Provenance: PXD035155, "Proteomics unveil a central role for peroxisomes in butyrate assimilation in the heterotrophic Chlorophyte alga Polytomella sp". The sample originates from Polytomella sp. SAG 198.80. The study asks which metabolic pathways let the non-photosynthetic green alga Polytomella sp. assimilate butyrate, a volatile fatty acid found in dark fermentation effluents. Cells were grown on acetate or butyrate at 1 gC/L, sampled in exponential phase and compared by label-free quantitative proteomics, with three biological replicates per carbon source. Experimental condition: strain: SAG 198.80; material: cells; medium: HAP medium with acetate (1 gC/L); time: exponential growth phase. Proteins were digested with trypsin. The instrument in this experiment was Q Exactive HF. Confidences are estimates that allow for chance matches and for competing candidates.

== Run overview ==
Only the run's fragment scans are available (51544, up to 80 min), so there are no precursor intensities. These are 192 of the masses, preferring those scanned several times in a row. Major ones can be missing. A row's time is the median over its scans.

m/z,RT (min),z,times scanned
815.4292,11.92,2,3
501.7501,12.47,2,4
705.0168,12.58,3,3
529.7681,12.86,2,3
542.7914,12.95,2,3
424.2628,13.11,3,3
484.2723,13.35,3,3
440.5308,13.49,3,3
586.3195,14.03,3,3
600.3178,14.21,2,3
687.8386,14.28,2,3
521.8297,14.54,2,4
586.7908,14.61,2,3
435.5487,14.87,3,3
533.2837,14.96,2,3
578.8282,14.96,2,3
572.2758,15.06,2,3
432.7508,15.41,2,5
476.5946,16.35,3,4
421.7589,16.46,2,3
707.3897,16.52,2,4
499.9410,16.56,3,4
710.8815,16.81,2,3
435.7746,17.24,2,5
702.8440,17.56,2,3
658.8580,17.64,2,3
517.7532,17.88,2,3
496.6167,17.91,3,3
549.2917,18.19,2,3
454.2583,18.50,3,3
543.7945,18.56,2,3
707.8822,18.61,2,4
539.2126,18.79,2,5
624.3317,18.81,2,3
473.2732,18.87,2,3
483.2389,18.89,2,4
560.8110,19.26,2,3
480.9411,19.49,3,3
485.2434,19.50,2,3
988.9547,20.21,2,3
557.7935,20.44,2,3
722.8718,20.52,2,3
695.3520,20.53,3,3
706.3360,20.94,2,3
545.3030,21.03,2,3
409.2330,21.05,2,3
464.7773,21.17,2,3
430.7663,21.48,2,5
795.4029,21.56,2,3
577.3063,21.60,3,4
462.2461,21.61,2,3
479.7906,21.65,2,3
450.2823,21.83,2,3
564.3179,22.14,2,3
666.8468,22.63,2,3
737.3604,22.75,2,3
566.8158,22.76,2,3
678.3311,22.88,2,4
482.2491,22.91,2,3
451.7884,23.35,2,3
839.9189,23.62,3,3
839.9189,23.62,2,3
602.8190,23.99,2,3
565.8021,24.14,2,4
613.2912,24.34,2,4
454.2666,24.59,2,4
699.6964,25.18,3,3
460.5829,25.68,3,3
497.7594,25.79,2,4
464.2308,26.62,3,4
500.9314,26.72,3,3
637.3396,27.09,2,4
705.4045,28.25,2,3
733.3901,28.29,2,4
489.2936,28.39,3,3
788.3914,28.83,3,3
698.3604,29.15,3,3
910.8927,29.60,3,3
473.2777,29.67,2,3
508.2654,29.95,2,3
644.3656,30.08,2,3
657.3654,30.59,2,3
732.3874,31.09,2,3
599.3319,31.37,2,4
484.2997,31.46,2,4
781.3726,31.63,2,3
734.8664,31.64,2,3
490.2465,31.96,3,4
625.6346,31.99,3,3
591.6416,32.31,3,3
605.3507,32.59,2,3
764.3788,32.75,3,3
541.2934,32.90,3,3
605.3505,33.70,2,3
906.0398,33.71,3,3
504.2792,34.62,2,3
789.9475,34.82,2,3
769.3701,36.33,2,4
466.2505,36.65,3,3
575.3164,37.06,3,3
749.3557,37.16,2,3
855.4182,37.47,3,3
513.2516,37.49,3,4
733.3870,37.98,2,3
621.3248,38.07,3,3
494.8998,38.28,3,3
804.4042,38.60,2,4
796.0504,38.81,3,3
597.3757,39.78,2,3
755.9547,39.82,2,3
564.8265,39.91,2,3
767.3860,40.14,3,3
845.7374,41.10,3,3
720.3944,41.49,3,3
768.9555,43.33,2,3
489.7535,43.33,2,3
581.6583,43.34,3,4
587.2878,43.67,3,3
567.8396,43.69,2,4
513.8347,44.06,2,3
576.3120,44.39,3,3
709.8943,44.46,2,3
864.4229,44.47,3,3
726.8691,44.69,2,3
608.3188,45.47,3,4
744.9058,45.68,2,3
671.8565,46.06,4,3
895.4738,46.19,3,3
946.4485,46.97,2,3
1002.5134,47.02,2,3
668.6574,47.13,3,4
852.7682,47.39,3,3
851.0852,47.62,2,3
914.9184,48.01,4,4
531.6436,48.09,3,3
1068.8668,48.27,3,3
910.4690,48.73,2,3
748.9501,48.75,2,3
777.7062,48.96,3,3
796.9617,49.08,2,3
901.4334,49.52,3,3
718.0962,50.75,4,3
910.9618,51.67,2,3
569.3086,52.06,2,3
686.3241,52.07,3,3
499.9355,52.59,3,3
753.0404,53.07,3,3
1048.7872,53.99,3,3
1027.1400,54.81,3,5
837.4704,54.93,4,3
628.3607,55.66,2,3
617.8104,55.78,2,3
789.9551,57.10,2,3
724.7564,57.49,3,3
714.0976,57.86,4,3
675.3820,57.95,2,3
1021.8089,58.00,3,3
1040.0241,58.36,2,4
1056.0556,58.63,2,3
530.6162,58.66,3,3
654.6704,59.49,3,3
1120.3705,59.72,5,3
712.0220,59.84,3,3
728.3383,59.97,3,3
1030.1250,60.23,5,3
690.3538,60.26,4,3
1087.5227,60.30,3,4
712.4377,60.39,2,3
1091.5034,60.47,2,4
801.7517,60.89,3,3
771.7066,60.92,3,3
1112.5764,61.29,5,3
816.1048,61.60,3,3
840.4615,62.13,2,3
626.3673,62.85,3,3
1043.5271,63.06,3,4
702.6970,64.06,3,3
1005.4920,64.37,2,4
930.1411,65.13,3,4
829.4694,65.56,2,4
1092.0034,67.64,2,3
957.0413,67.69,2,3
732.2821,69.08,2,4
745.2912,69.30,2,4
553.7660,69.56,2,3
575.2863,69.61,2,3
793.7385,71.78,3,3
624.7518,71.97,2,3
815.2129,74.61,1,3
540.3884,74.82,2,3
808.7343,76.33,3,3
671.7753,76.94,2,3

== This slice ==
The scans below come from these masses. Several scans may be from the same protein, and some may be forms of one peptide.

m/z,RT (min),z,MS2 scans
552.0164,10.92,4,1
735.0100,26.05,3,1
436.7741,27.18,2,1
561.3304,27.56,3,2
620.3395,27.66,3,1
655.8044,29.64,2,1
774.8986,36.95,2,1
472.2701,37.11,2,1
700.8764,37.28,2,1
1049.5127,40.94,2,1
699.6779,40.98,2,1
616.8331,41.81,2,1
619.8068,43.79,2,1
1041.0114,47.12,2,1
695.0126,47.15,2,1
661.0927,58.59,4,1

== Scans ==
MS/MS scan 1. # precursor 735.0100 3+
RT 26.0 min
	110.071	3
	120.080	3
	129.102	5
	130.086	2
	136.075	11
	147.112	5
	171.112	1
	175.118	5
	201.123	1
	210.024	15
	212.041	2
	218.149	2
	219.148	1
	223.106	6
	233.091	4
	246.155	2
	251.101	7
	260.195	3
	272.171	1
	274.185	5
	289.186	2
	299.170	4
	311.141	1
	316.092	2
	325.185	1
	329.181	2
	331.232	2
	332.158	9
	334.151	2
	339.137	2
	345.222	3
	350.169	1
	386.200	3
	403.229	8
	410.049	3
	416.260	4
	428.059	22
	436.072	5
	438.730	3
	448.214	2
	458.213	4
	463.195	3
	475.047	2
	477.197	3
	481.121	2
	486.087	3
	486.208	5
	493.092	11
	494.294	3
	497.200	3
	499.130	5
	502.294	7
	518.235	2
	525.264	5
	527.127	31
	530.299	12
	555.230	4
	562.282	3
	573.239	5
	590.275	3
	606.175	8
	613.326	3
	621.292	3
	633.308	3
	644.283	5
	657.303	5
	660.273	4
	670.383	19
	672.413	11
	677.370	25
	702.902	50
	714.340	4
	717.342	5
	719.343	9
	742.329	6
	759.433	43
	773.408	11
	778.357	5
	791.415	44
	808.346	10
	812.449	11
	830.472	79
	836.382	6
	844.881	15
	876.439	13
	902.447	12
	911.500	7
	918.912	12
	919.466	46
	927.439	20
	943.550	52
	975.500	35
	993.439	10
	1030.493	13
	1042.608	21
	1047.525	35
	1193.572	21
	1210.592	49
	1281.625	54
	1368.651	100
Fragment matches: y1 +R = 175.118 | y2 +A = 246.155 | y3 +V = 345.222 | y4 +A = 416.260 | y5 +N = 530.299 | y6 +F = 677.370 | y7 +N = 791.415 | y8 +Q = 919.466 | y9 +Q = 1047.525 | y10 +Y = 1210.592 | y11 +A = 1281.625 | y12 +S = 1368.651 | y17++ = 927.439 | b2 +YS = 251.101 | b3 +V = 350.169 | b10 = 993.439 | y8-NH3 = 902.447 | y9-NH3 = 1030.493 | y10-NH3 = 1193.572 | y17-NH3++ = 918.912 | b2-H2O = 233.091 | b3-H2O = 332.158 | a2 = 223.106 | internal AV = 171.112 | internal GSGH = 339.137 | internal QQNF = 518.235 | imm H = 110.071 | imm F = 120.080 | imm Y = 136.075
ID: YSVFGSGHSAYQQNFNAVAR
Confidence: 99%
Source protein: tRNA 4-demethylwyosine synthase (AdoMet-dependent) (PPAR00522_LOCUS16277, A0A7S0V940, Polytomella parva)

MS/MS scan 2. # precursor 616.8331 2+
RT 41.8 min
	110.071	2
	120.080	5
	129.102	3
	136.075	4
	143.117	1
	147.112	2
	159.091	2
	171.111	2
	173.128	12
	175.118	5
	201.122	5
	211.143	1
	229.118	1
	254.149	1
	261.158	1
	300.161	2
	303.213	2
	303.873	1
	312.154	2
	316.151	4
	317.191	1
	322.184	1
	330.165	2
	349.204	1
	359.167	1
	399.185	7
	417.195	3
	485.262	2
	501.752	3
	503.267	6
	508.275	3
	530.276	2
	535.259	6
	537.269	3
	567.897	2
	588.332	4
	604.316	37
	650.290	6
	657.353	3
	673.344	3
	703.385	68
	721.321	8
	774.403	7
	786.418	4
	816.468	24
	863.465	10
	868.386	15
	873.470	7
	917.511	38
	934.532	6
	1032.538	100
Fragment matches: y1 +R = 175.118 | y3 +AA = 317.191 | y4 +W = 503.267 | y5 +T = 604.316 | y6 +V = 703.385 | y7 +L = 816.468 | y8 +T = 917.511 | y9 +D = 1032.538 | b2 +SL = 201.122 | b3 +D = 316.151 | b4 +T = 417.195 | b5 +L = 530.276 | y3-NH3 = 300.161 | y4-H2O = 485.262 | b4-H2O = 399.185 | a2 = 173.128 | internal LD = 229.118 | internal LDT-H2O = 312.154 | internal LDT = 330.165 | internal TWA = 359.167 | imm W = 159.091
ID: SLDTLVTWAAR
Confidence: 99%
Source protein: CCAAT-binding factor domain-containing protein (PPAR00522_LOCUS20673, A0A7S0VLX7, Polytomella parva)

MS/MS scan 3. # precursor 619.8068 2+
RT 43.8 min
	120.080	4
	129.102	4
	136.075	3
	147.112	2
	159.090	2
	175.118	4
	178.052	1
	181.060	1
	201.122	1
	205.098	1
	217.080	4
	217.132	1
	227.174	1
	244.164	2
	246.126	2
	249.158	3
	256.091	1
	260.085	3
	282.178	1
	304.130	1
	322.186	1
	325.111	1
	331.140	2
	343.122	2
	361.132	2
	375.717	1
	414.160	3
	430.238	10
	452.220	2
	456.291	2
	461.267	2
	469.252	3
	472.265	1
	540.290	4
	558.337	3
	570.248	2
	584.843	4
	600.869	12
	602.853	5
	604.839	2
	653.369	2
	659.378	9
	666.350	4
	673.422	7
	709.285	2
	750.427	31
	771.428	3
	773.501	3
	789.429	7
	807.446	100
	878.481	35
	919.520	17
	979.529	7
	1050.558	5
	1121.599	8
Fragment matches: y1 +R = 175.118 | y2 +F = 322.186 | y3 +F = 469.252 | y4 +A = 540.290 | y5 +L = 653.369 | y6 +P = 750.427 | y6++ = 375.717 | y7 +G = 807.446 | y8 +A = 878.481 | y9 +T = 979.529 | b3 +SGD = 260.085 | b4 +T = 361.132 | y3-NH3 = 452.220 | b4-H2O = 343.122 | b5-H2O = 414.160 | internal DT = 217.080 | internal PLA = 282.178 | imm F = 120.080
ID: SGDTAGPLAFFR
Confidence: 99%
Source protein: 3-hydroxyisobutyryl-CoA hydrolase (PPAR00522_LOCUS14719, A0A7S0YNW8, Polytomella parva)

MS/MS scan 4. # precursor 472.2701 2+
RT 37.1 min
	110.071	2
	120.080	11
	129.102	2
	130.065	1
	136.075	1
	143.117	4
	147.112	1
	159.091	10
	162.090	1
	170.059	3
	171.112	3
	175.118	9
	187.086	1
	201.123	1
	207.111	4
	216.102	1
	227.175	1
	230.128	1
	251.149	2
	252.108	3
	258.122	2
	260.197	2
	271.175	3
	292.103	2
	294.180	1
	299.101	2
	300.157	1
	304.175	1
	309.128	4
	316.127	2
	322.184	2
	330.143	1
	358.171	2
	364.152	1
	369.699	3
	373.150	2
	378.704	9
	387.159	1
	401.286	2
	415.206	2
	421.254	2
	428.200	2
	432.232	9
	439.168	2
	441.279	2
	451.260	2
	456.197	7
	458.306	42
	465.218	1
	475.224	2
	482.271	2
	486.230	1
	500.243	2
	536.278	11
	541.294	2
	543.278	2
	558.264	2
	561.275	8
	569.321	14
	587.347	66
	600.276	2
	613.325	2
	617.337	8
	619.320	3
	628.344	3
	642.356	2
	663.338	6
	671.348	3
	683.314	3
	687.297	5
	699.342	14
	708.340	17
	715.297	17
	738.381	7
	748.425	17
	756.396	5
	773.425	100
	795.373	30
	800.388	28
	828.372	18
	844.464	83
Fragment matches: y1 +R = 175.118 | y3 +LL = 401.286 | y4 +G = 458.306 | y5 +E = 587.347 | y5++ = 294.180 | y6 +W = 773.425 | y7 +A = 844.464 | b2 +VA = 171.112 | b4 +WE = 486.230 | y2-NH3 = 271.175 | y4-NH3 = 441.279 | y6-NH3 = 756.396 | y6-NH3++ = 378.704 | a2 = 143.117 | internal LL = 227.175 | internal AW-CO = 230.128 | internal AW = 258.122 | internal WE = 316.127 | internal WEG = 373.150 | imm W = 159.091
ID: VAWEGLLR
Confidence: 99%
Source protein: 3-hydroxyisobutyryl-CoA hydrolase (PPAR00522_LOCUS14719, A0A7S0YNW8, Polytomella parva)

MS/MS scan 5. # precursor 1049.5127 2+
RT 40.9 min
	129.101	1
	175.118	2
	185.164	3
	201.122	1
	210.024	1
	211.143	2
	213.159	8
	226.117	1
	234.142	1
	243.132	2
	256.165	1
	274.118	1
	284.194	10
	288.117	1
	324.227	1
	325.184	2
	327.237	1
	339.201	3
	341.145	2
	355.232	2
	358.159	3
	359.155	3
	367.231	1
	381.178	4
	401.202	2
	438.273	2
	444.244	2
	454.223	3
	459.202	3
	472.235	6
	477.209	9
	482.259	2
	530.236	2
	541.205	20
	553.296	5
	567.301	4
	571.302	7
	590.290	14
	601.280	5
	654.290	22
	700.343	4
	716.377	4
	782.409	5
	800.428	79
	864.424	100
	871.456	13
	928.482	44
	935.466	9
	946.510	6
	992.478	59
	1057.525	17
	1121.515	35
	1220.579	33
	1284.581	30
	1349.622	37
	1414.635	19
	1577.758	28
Fragment matches: y2 +SK = 234.142 | y3 +M[Oxidation] = 381.178 | y4 +C[Carbamidomethyl] = 541.205 | y5 +L = 654.290 | y7 +PL = 864.424 | y8 +A = 935.466 | y9 +G = 992.478 | y10 +E = 1121.515 | y11 +Y = 1284.581 | b2 +VL = 213.159 | b3 +A = 284.194 | b4 +A = 355.232 | b6 +TD = 571.302 | y1-H2O = 129.101 | y4-CH4SO = 477.209 | y5-CH4SO = 590.290 | y7-CH4SO = 800.428 | y8-CH4SO = 871.456 | y9-CH4SO = 928.482 | y10-CH4SO = 1057.525 | y11-CH4SO = 1220.579 | y12-CH4SO = 1349.622 | b5-H2O = 438.273 | b6-H2O = 553.296 | a2 = 185.164 | a4 = 327.237 | internal PL = 211.143 | internal GAP = 226.117 | internal LE = 243.132 | internal LAA = 256.165 | internal LC[Carbamidomethyl] = 274.118 | internal ATD = 288.117 | internal PLL = 324.227 | internal GAPL = 339.201 | internal DLE = 358.159 | internal AATD = 359.155 | internal ATDL = 401.202 | internal TDLE = 459.202
ID: VLAATDLEYEGAPLLC[Carbamidomethyl]M[Oxidation]SK with an M+1 precursor
Confidence: 99%
Source protein: HTH La-type RNA-binding domain-containing protein (PPAR00522_LOCUS3553, A0A7S0YBD1, Polytomella parva)

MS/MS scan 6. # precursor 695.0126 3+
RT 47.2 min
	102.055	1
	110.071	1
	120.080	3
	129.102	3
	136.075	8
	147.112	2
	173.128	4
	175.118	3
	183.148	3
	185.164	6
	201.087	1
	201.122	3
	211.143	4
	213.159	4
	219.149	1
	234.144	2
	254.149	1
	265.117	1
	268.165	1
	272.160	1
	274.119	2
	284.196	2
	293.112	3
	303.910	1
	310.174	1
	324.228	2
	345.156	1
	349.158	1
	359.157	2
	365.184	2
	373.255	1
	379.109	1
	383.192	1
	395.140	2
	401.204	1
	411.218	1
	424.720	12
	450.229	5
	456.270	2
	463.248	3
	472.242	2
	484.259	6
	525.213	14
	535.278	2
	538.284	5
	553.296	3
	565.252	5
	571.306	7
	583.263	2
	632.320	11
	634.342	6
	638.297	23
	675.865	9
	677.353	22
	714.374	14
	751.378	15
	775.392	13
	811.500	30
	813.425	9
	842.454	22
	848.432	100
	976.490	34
Fragment matches: y1 +K = 147.112 | y2 +S = 234.144 | y3 +M = 365.184 | y4 +C[Carbamidomethyl] = 525.213 | y5 +L = 638.297 | y6 +L = 751.378 | y7 +P = 848.432 | y7++ = 424.720 | b2 +VL = 213.159 | b3 +A = 284.196 | b6 +ATD = 571.306 | b8 +LE = 813.425 | b9 +Y = 976.490 | y1-H2O = 129.102 | b6-H2O = 553.296 | a2 = 185.164 | internal PL-CO = 183.148 | internal PL = 211.143 | internal EY-CO = 265.117 | internal LC[Carbamidomethyl] = 274.119 | internal EY = 293.112 | internal PLL = 324.228 | internal AATD = 359.157 | internal C[Carbamidomethyl]MS = 379.109 | internal ATDL = 401.204 | internal PLLC[Carbamidomethyl] = 484.259 | imm E = 102.055 | imm Y = 136.075
ID: VLAATDLEYEGAPLLC[Carbamidomethyl]MSK with an M+2 precursor
Confidence: 99%
Source protein: HTH La-type RNA-binding domain-containing protein (PPAR00522_LOCUS3553, A0A7S0YBD1, Polytomella parva)

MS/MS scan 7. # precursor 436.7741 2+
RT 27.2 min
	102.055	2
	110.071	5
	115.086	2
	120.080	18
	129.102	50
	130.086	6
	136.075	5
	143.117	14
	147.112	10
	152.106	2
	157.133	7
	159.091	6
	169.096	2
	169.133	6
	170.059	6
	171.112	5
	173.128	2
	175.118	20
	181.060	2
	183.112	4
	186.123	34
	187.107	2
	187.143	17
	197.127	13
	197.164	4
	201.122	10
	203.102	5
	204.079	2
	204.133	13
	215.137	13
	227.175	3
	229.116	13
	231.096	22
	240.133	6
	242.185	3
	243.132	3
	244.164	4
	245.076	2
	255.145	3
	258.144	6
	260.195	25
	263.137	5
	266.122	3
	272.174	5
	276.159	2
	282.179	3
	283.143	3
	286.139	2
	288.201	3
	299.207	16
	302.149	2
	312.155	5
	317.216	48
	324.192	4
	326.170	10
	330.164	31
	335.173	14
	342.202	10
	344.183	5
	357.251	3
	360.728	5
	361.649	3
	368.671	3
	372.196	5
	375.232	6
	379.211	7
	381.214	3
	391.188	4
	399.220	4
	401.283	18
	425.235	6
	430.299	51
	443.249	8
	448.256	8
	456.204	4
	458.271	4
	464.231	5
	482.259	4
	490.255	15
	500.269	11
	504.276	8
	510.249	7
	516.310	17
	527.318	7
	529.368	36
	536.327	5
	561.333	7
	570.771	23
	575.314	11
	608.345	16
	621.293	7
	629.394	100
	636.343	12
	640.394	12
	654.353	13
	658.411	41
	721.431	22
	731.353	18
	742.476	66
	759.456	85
Fragment matches: y2 +KL = 260.195 | y3 +G = 317.216 | y4 +L = 430.299 | y5 +V = 529.368 | y6 +E = 658.411 | y7 +T = 759.456 | b2 +IT = 215.137 | b3 +E = 344.183 | b4 +V = 443.249 | y2-H2O = 242.185 | y3-H2O = 299.207 | y6-H2O = 640.394 | b2-H2O = 197.127 | b3-H2O = 326.170 | b4-H2O = 425.235 | a2 = 187.143 | internal TEV-H2O = 312.155 | internal EVL-H2O = 324.192 | internal TEV = 330.164 | internal EVL = 342.202 | internal EVLG = 399.220 | imm E = 102.055
ID: ITEVLGKL
Confidence: 99%
Source protein: Thioredoxin domain-containing protein (PPAR00522_LOCUS22269, A0A7S0YU48, Polytomella parva)

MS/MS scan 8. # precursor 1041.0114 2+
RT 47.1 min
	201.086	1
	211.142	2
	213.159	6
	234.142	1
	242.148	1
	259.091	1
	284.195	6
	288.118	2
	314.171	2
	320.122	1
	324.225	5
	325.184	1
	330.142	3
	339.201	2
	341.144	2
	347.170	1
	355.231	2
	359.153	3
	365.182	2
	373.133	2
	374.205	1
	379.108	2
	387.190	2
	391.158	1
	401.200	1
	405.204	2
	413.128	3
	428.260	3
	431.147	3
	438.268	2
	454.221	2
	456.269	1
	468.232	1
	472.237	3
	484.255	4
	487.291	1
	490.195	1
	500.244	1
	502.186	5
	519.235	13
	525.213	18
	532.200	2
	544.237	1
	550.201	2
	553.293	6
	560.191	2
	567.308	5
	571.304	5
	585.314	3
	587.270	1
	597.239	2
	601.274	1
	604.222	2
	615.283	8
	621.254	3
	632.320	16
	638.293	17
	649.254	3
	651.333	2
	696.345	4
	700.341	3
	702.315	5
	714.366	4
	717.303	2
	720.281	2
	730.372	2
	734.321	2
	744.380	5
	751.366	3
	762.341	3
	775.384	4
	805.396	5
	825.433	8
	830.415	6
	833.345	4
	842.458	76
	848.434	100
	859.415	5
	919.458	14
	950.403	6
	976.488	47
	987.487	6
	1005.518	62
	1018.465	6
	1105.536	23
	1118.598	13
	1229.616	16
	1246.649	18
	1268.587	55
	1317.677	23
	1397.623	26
Fragment matches: y2 +SK = 234.142 | y3 +M = 365.182 | y4 +C[Carbamidomethyl] = 525.213 | y5 +L = 638.293 | y6 +L = 751.366 | y7 +P = 848.434 | y8 +A = 919.458 | y11 +YEG = 1268.587 | y12 +E = 1397.623 | b2 +VL = 213.159 | b3 +A = 284.195 | b4 +A = 355.231 | b6 +TD = 571.304 | b9 +LEY = 976.488 | b10 +E = 1105.536 | y3-H2O = 347.170 | y7-H2O = 830.415 | b5-H2O = 438.268 | b6-H2O = 553.293 | internal PL = 211.142 | internal ATD = 288.118 | internal PLL = 324.225 | internal GAPL = 339.201 | internal AATD = 359.153 | internal C[Carbamidomethyl]MS = 379.108 | internal ATDL = 401.200 | internal PLLC[Carbamidomethyl] = 484.255
ID: VLAATDLEYEGAPLLC[Carbamidomethyl]MSK
Confidence: 99%
Source protein: HTH La-type RNA-binding domain-containing protein (PPAR00522_LOCUS3553, A0A7S0YBD1, Polytomella parva)

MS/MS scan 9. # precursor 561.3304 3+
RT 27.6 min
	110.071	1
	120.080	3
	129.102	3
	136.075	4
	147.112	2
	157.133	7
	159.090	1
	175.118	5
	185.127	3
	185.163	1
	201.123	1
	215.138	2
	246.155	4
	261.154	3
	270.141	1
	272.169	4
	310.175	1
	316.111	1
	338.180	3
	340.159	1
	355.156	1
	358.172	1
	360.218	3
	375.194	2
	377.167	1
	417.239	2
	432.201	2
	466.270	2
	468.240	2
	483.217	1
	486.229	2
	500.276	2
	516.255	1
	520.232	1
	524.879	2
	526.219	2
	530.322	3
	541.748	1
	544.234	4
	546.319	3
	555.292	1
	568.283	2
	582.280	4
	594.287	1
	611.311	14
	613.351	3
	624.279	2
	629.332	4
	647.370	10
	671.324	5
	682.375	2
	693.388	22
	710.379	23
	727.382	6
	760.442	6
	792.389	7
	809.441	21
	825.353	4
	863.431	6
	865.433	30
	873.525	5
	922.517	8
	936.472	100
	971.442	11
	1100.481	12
Fragment matches: y1 +K = 147.112 | y2 +N = 261.154 | y3 +V = 360.218 | y5 +SV = 546.319 | y6 +T = 647.370 | y7 +L = 760.442 | y8 +L = 873.525 | b5 = 611.311 | b6 +V = 710.379 | b7 +V = 809.441 | b8 +L = 922.517 | y1-H2O = 129.102 | b5-NH3 = 594.287 | internal PEQ = 355.156 | internal PEQQ = 483.217 | internal PEQQV = 582.280
ID: KPEQQVVLLTSVVNK
Confidence: 99%
Source protein: CCAAT-binding factor domain-containing protein (PPAR00522_LOCUS20673, A0A7S0VLX7, Polytomella parva)

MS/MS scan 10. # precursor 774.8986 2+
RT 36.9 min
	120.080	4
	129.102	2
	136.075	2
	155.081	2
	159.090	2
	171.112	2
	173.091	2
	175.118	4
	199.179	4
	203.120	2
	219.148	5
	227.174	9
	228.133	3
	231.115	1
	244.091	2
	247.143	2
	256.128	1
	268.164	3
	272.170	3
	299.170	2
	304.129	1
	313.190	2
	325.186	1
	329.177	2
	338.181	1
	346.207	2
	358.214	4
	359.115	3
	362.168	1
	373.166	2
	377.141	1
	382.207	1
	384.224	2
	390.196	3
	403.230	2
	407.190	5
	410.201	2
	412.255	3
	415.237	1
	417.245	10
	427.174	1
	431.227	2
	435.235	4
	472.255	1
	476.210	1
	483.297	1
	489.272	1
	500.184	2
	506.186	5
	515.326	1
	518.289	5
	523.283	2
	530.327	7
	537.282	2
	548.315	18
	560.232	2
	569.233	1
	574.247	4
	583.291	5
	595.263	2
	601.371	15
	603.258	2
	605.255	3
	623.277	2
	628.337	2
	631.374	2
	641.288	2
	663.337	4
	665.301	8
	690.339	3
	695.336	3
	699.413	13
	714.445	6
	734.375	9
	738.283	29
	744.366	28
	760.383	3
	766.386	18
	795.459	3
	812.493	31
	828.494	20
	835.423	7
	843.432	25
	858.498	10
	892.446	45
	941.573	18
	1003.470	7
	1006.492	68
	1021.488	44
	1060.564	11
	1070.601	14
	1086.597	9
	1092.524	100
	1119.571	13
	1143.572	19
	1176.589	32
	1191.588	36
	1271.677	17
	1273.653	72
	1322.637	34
Fragment matches: y1 +R = 175.118 | y6 = 744.366 | y7 +V = 843.432 | y8 +Y = 1006.492 | y9 +I = 1119.571 | y10 +G = 1176.589 | y11 +P = 1273.653 | b2 +TA = 173.091 | b2-H2O = 155.081 | b3-H2O = 256.128 | b5-H2O = 410.201 | b6-H2O = 523.283 | internal PGI = 268.164 | internal PGIY = 431.227 | imm F = 120.080 | imm Y = 136.075
ID: TATPGIYVFYGTTR with an M+2 precursor
Confidence: 99%
Source protein: tRNA 4-demethylwyosine synthase (AdoMet-dependent) (PPAR00522_LOCUS16277, A0A7S0V940, Polytomella parva)

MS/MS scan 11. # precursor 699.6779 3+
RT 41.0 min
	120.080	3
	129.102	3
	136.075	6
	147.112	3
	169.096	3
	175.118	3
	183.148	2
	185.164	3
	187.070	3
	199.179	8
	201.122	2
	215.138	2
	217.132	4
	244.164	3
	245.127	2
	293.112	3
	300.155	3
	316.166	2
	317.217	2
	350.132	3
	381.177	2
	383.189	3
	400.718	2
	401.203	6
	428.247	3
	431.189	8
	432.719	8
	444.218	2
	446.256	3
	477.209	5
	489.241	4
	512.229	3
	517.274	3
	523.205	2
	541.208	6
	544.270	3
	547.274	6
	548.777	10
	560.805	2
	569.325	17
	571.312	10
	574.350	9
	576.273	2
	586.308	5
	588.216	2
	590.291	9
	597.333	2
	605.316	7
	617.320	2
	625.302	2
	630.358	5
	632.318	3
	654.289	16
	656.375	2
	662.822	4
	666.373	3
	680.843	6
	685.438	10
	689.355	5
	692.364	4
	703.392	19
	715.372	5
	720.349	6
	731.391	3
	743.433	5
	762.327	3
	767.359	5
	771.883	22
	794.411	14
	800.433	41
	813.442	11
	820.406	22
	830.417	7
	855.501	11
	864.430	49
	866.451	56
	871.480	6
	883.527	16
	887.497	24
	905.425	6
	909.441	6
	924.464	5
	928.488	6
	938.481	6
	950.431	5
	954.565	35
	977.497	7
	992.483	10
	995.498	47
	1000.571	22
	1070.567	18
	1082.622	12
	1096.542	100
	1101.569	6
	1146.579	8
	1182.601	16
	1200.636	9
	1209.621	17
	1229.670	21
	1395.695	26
Relative to scan 8, this peptide measures about 16.00 Da heavier. The peaks in common include that scan's b6. Shifted by that mass: that scan's y3 to 381.177, y4 to 541.208, y5 to 654.289, y7 to 864.430.
Fragment matches: y1 +K = 147.112 | y3 +M[Oxidation]S = 381.177 | y4 +C[Carbamidomethyl] = 541.208 | y5 +L = 654.289 | y7 +PL = 864.430 | y7++ = 432.719 | y9 +GA = 992.483 | b6 = 571.312 | b8 +LE = 813.442 | y1-H2O = 129.102 | y4-CH4SO = 477.209 | y4-H2O = 523.205 | y5-CH4SO = 590.291 | y7-CH4SO = 800.433 | y7-CH4SO++ = 400.718 | y9-CH4SO = 928.488 | b7-H2O = 666.373 | a2 = 185.164 | imm Y = 136.075
ID: VLAATDLEYEGAPLLC[Carbamidomethyl]M[Oxidation]SK
Confidence: 90%
Source protein: HTH La-type RNA-binding domain-containing protein (PPAR00522_LOCUS3553, A0A7S0YBD1, Polytomella parva)

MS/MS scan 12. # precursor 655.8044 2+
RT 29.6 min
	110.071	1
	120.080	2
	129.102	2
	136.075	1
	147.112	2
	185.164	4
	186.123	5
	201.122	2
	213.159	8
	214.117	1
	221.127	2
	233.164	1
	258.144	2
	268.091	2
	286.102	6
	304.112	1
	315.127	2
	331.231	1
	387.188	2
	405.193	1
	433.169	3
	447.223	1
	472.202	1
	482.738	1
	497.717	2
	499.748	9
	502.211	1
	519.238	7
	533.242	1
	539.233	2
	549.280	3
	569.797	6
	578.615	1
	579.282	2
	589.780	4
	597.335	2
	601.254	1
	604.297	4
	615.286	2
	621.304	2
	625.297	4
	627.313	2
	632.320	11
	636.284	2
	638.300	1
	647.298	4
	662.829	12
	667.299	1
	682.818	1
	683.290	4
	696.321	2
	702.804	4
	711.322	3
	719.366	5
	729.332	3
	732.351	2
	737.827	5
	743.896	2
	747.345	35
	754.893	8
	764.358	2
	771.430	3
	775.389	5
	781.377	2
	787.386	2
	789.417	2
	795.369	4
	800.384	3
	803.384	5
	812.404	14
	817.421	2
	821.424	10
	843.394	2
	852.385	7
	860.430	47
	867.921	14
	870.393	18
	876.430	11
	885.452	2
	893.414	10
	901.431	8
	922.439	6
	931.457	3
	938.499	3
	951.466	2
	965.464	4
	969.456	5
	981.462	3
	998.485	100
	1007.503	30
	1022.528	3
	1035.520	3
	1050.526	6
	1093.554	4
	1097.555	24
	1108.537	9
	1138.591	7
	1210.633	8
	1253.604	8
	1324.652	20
Fragment matches: y1 +K = 147.112 | y3 +EE = 405.193 | y4 +N = 519.238 | y5 +L = 632.320 | y6 +D = 747.345 | y7 +L = 860.430 | y8 +F = 1007.503 | y9 +T = 1108.537 | b3 +DST = 304.112 | y1-H2O = 129.102 | y2-H2O = 258.144 | y3-H2O = 387.188 | y4-NH3 = 502.211 | y5-NH3 = 615.286 | y6-H2O = 729.332 | y7-NH3 = 843.394 | y10-NH3++ = 589.780 | b3-H2O = 286.102 | b4-H2O = 433.169 | p-NH3++ = 647.298 | internal DLNE = 472.202 | imm F = 120.080
ID: DSTFLDLNEEK
Confidence: 99%
Source protein: HTH La-type RNA-binding domain-containing protein (PPAR00522_LOCUS3553, A0A7S0YBD1, Polytomella parva)

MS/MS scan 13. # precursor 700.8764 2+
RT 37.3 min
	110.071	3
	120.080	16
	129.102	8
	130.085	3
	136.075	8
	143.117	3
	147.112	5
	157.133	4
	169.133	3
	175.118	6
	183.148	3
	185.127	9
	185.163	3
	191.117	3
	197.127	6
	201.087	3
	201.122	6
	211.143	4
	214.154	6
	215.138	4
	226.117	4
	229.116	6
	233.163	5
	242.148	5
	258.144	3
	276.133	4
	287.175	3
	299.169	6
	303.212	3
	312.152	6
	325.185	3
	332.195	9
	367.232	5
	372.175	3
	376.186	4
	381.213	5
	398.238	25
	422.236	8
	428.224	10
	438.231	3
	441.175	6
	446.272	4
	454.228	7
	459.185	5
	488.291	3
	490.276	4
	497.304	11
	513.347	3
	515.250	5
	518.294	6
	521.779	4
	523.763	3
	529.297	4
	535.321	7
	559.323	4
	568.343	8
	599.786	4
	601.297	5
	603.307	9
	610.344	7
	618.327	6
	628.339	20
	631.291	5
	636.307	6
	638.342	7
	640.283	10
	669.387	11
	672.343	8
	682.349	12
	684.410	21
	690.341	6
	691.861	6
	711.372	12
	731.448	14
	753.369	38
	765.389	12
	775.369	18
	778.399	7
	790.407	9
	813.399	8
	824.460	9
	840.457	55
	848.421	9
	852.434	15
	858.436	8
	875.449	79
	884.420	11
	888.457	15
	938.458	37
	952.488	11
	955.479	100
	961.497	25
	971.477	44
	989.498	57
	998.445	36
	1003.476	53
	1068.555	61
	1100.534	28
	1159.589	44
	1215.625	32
Fragment matches: y1 +K = 147.112 | y3 +FQ = 422.236 | y4 +I = 535.321 | y6 +NE = 778.399 | y7 +P = 875.449 | y7++ = 438.231 | y8 +N = 989.498 | b2 +QL = 242.148 | b3 +G = 299.169 | y1-H2O = 129.102 | y1-NH3 = 130.085 | y2-NH3 = 258.144 | y4-NH3 = 518.294 | y7-NH3 = 858.436 | y8-H2O = 971.477 | y11-NH3++ = 628.339 | b8-H2O = 848.421 | b9-H2O = 961.497 | a2 = 214.154 | internal INP = 325.185 | internal LGIN = 398.238 | internal PNEI = 454.228 | internal PNEIF = 601.297 | imm F = 120.080
ID: QLGINPNEIFQK
Confidence: 99%
Source protein: STI1 domain-containing protein (PPAR00522_LOCUS11485, A0A7S0V201, Polytomella parva)

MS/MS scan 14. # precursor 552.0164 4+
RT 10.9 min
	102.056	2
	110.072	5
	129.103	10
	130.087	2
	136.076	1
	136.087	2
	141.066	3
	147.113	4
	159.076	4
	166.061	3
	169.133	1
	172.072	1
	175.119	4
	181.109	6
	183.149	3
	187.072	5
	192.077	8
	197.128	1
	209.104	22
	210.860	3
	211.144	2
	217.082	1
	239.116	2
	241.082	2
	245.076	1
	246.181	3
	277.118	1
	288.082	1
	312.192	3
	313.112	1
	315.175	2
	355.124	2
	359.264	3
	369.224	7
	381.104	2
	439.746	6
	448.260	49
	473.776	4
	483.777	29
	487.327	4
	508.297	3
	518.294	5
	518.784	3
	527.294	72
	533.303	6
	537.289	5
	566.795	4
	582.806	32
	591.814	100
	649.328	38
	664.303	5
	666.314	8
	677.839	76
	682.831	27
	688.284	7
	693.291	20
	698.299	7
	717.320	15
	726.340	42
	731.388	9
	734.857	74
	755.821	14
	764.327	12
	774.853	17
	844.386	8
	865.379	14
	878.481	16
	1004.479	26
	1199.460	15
Fragment matches: y1 +K = 147.113 | y2 +V = 246.181 | y3 +L = 359.264 | y4 +Q = 487.327 | y6 +ED = 731.388 | y9 +GDT = 1004.479 | y10++ +K = 566.795 | y14++ = 774.853 | y18+++ = 666.314 | b2 +AH = 209.104 | y1-H2O = 129.103 | y1-NH3 = 130.087 | a2 = 181.109 | imm E = 102.056 | imm H = 110.072
ID: AHPLTHGDEDKGDTEDQLVK
Confidence: 90%
Source protein: tRNA 4-demethylwyosine synthase (AdoMet-dependent) (PPAR00522_LOCUS16277, A0A7S0V940, Polytomella parva)

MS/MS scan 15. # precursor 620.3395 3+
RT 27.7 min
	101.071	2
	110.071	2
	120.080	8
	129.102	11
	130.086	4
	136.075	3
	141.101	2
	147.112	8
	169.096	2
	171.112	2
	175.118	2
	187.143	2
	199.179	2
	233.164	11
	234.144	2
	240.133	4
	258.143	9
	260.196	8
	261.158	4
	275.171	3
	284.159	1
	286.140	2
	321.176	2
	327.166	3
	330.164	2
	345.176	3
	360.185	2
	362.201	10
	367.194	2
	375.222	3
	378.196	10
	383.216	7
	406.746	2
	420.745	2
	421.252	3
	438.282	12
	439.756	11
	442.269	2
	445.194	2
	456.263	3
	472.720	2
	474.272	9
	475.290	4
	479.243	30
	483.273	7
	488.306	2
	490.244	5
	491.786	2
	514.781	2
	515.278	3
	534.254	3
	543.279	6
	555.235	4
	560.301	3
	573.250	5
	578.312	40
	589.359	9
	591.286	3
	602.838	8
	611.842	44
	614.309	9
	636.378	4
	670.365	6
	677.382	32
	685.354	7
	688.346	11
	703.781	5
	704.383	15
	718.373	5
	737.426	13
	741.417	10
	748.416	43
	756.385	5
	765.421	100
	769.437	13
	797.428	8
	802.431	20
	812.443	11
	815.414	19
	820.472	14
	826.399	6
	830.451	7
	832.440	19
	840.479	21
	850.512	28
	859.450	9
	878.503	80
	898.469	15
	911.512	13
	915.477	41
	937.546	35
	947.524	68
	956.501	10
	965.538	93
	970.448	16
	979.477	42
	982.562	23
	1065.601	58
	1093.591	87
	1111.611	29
Fragment matches: y1 +K = 147.112 | y2 +S = 234.144 | y3 +S = 321.176 | y4 +G = 378.196 | y5 +T = 479.243 | y6 +V = 578.312 | y7 +V = 677.382 | y8 +A = 748.416 | y15++ = 688.346 | b6 = 670.365 | b7 +V = 769.437 | b8 +A = 840.479 | b8++ = 420.745 | b9 +A = 911.512 | b9++ = 456.263 | b10 +A = 982.562 | b10++ = 491.786 | b11 +E = 1111.611 | b15++ = 741.417 | y1-H2O = 129.102 | y1-NH3 = 130.086 | y4-H2O = 360.185 | y6-H2O = 560.301 | y9-H2O = 859.450 | b10-NH3 = 965.538 | b10-NH3++ = 483.273 | b11-H2O = 1093.591 | a2 = 199.179 | internal VTG-H2O = 240.133 | internal VTG = 258.143 | internal EGV = 286.140 | internal VTGS = 345.176
ID: LIKEEGVAAAEAVVTGSSK
Confidence: 99%
Source protein: tRNA 4-demethylwyosine synthase (AdoMet-dependent) (PPAR00522_LOCUS16277, A0A7S0V940, Polytomella parva)

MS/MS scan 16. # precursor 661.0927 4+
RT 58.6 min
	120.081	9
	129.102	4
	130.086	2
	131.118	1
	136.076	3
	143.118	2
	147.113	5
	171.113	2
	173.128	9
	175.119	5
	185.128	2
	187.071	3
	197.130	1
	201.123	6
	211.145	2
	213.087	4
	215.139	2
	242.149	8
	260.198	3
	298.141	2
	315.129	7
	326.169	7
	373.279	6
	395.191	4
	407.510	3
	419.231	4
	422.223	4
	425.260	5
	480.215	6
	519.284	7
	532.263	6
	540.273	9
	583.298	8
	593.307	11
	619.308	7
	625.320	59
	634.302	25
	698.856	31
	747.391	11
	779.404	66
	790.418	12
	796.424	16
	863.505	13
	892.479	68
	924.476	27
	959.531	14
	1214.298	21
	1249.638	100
Fragment matches: y1 +R = 175.119 | y3 +LH = 425.260 | y6 +SHF = 796.424 | y8 +GA = 924.476 | y9++ +I = 519.284 | y11 +PD = 1249.638 | y11++ = 625.320 | y12++ +F = 698.856 | b2 +TV = 201.123 | b4 +FA = 419.231 | b5-H2O = 532.263 | a2 = 173.128 | internal IG-CO = 143.118 | internal IG = 171.113 | internal PD = 213.087 | internal IGA = 242.149 | internal PEV = 326.169 | imm F = 120.081
ID: TVFAMPEVSIGLFPDIGASHFLHR
Confidence: 90%
Source protein: 3-hydroxyisobutyryl-CoA hydrolase (PPAR00522_LOCUS14719, A0A7S0YNW8, Polytomella parva)

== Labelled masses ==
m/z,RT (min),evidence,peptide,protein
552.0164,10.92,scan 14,AHPLTHGDEDKGDTEDQLVK,tRNA 4-demethylwyosine synthase (AdoMet-dependent) (A0A7S0V940)
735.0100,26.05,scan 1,YSVFGSGHSAYQQNFNAVAR,tRNA 4-demethylwyosine synthase (AdoMet-dependent) (A0A7S0V940)
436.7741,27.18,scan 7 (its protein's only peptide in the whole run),ITEVLGKL,Thioredoxin domain-containing protein (A0A7S0YU48) (rests on one peptide)
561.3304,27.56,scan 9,KPEQQVVLLTSVVNK,CCAAT-binding factor domain-containing protein (A0A7S0VLX7)
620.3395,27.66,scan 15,LIKEEGVAAAEAVVTGSSK,tRNA 4-demethylwyosine synthase (AdoMet-dependent) (A0A7S0V940)
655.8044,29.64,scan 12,DSTFLDLNEEK,HTH La-type RNA-binding domain-containing protein (A0A7S0YBD1)
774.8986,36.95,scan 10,TATPGIYVFYGTTR with an M+2 precursor,tRNA 4-demethylwyosine synthase (AdoMet-dependent) (A0A7S0V940)
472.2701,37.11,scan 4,VAWEGLLR,3-hydroxyisobutyryl-CoA hydrolase (A0A7S0YNW8)
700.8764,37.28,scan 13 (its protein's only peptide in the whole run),QLGINPNEIFQK,STI1 domain-containing protein (A0A7S0V201) (rests on one peptide)
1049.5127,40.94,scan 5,VLAATDLEYEGAPLLC[Carbamidomethyl]M[Oxidation]SK with an M+1 precursor,HTH La-type RNA-binding domain-containing protein (A0A7S0YBD1)
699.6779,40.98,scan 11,VLAATDLEYEGAPLLC[Carbamidomethyl]M[Oxidation]SK,HTH La-type RNA-binding domain-containing protein (A0A7S0YBD1)
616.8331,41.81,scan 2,SLDTLVTWAAR,CCAAT-binding factor domain-containing protein (A0A7S0VLX7)
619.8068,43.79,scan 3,SGDTAGPLAFFR,3-hydroxyisobutyryl-CoA hydrolase (A0A7S0YNW8)
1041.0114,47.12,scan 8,VLAATDLEYEGAPLLC[Carbamidomethyl]MSK,HTH La-type RNA-binding domain-containing protein (A0A7S0YBD1)
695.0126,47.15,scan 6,VLAATDLEYEGAPLLC[Carbamidomethyl]MSK with an M+2 precursor,HTH La-type RNA-binding domain-containing protein (A0A7S0YBD1)
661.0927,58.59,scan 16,TVFAMPEVSIGLFPDIGASHFLHR,3-hydroxyisobutyryl-CoA hydrolase (A0A7S0YNW8)

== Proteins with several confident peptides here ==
- Scans 1, 10, 14 and 15: 4 peptides of tRNA 4-demethylwyosine synthase (AdoMet-dependent) (PPAR00522_LOCUS16277, A0A7S0V940, Polytomella parva). These scans cover residues 93-106, 243-262, 276-295 and 304-322 of its 858 residues.
- Scans 2 and 9: 2 peptides of CCAAT-binding factor domain-containing protein (PPAR00522_LOCUS20673, A0A7S0VLX7, Polytomella parva). These scans cover residues 118-128 and 225-239 of its 328 residues.
- Scans 3, 4 and 16: 3 peptides of 3-hydroxyisobutyryl-CoA hydrolase (PPAR00522_LOCUS14719, A0A7S0YNW8, Polytomella parva). These scans cover residues 78-89, 133-156 and 306-313 of its 419 residues.
- Scans 5, 6, 8, 11 and 12: 2 peptides of HTH La-type RNA-binding domain-containing protein (PPAR00522_LOCUS3553, A0A7S0YBD1, Polytomella parva). These scans cover residues 82-92 and 171-189 of its 274 residues.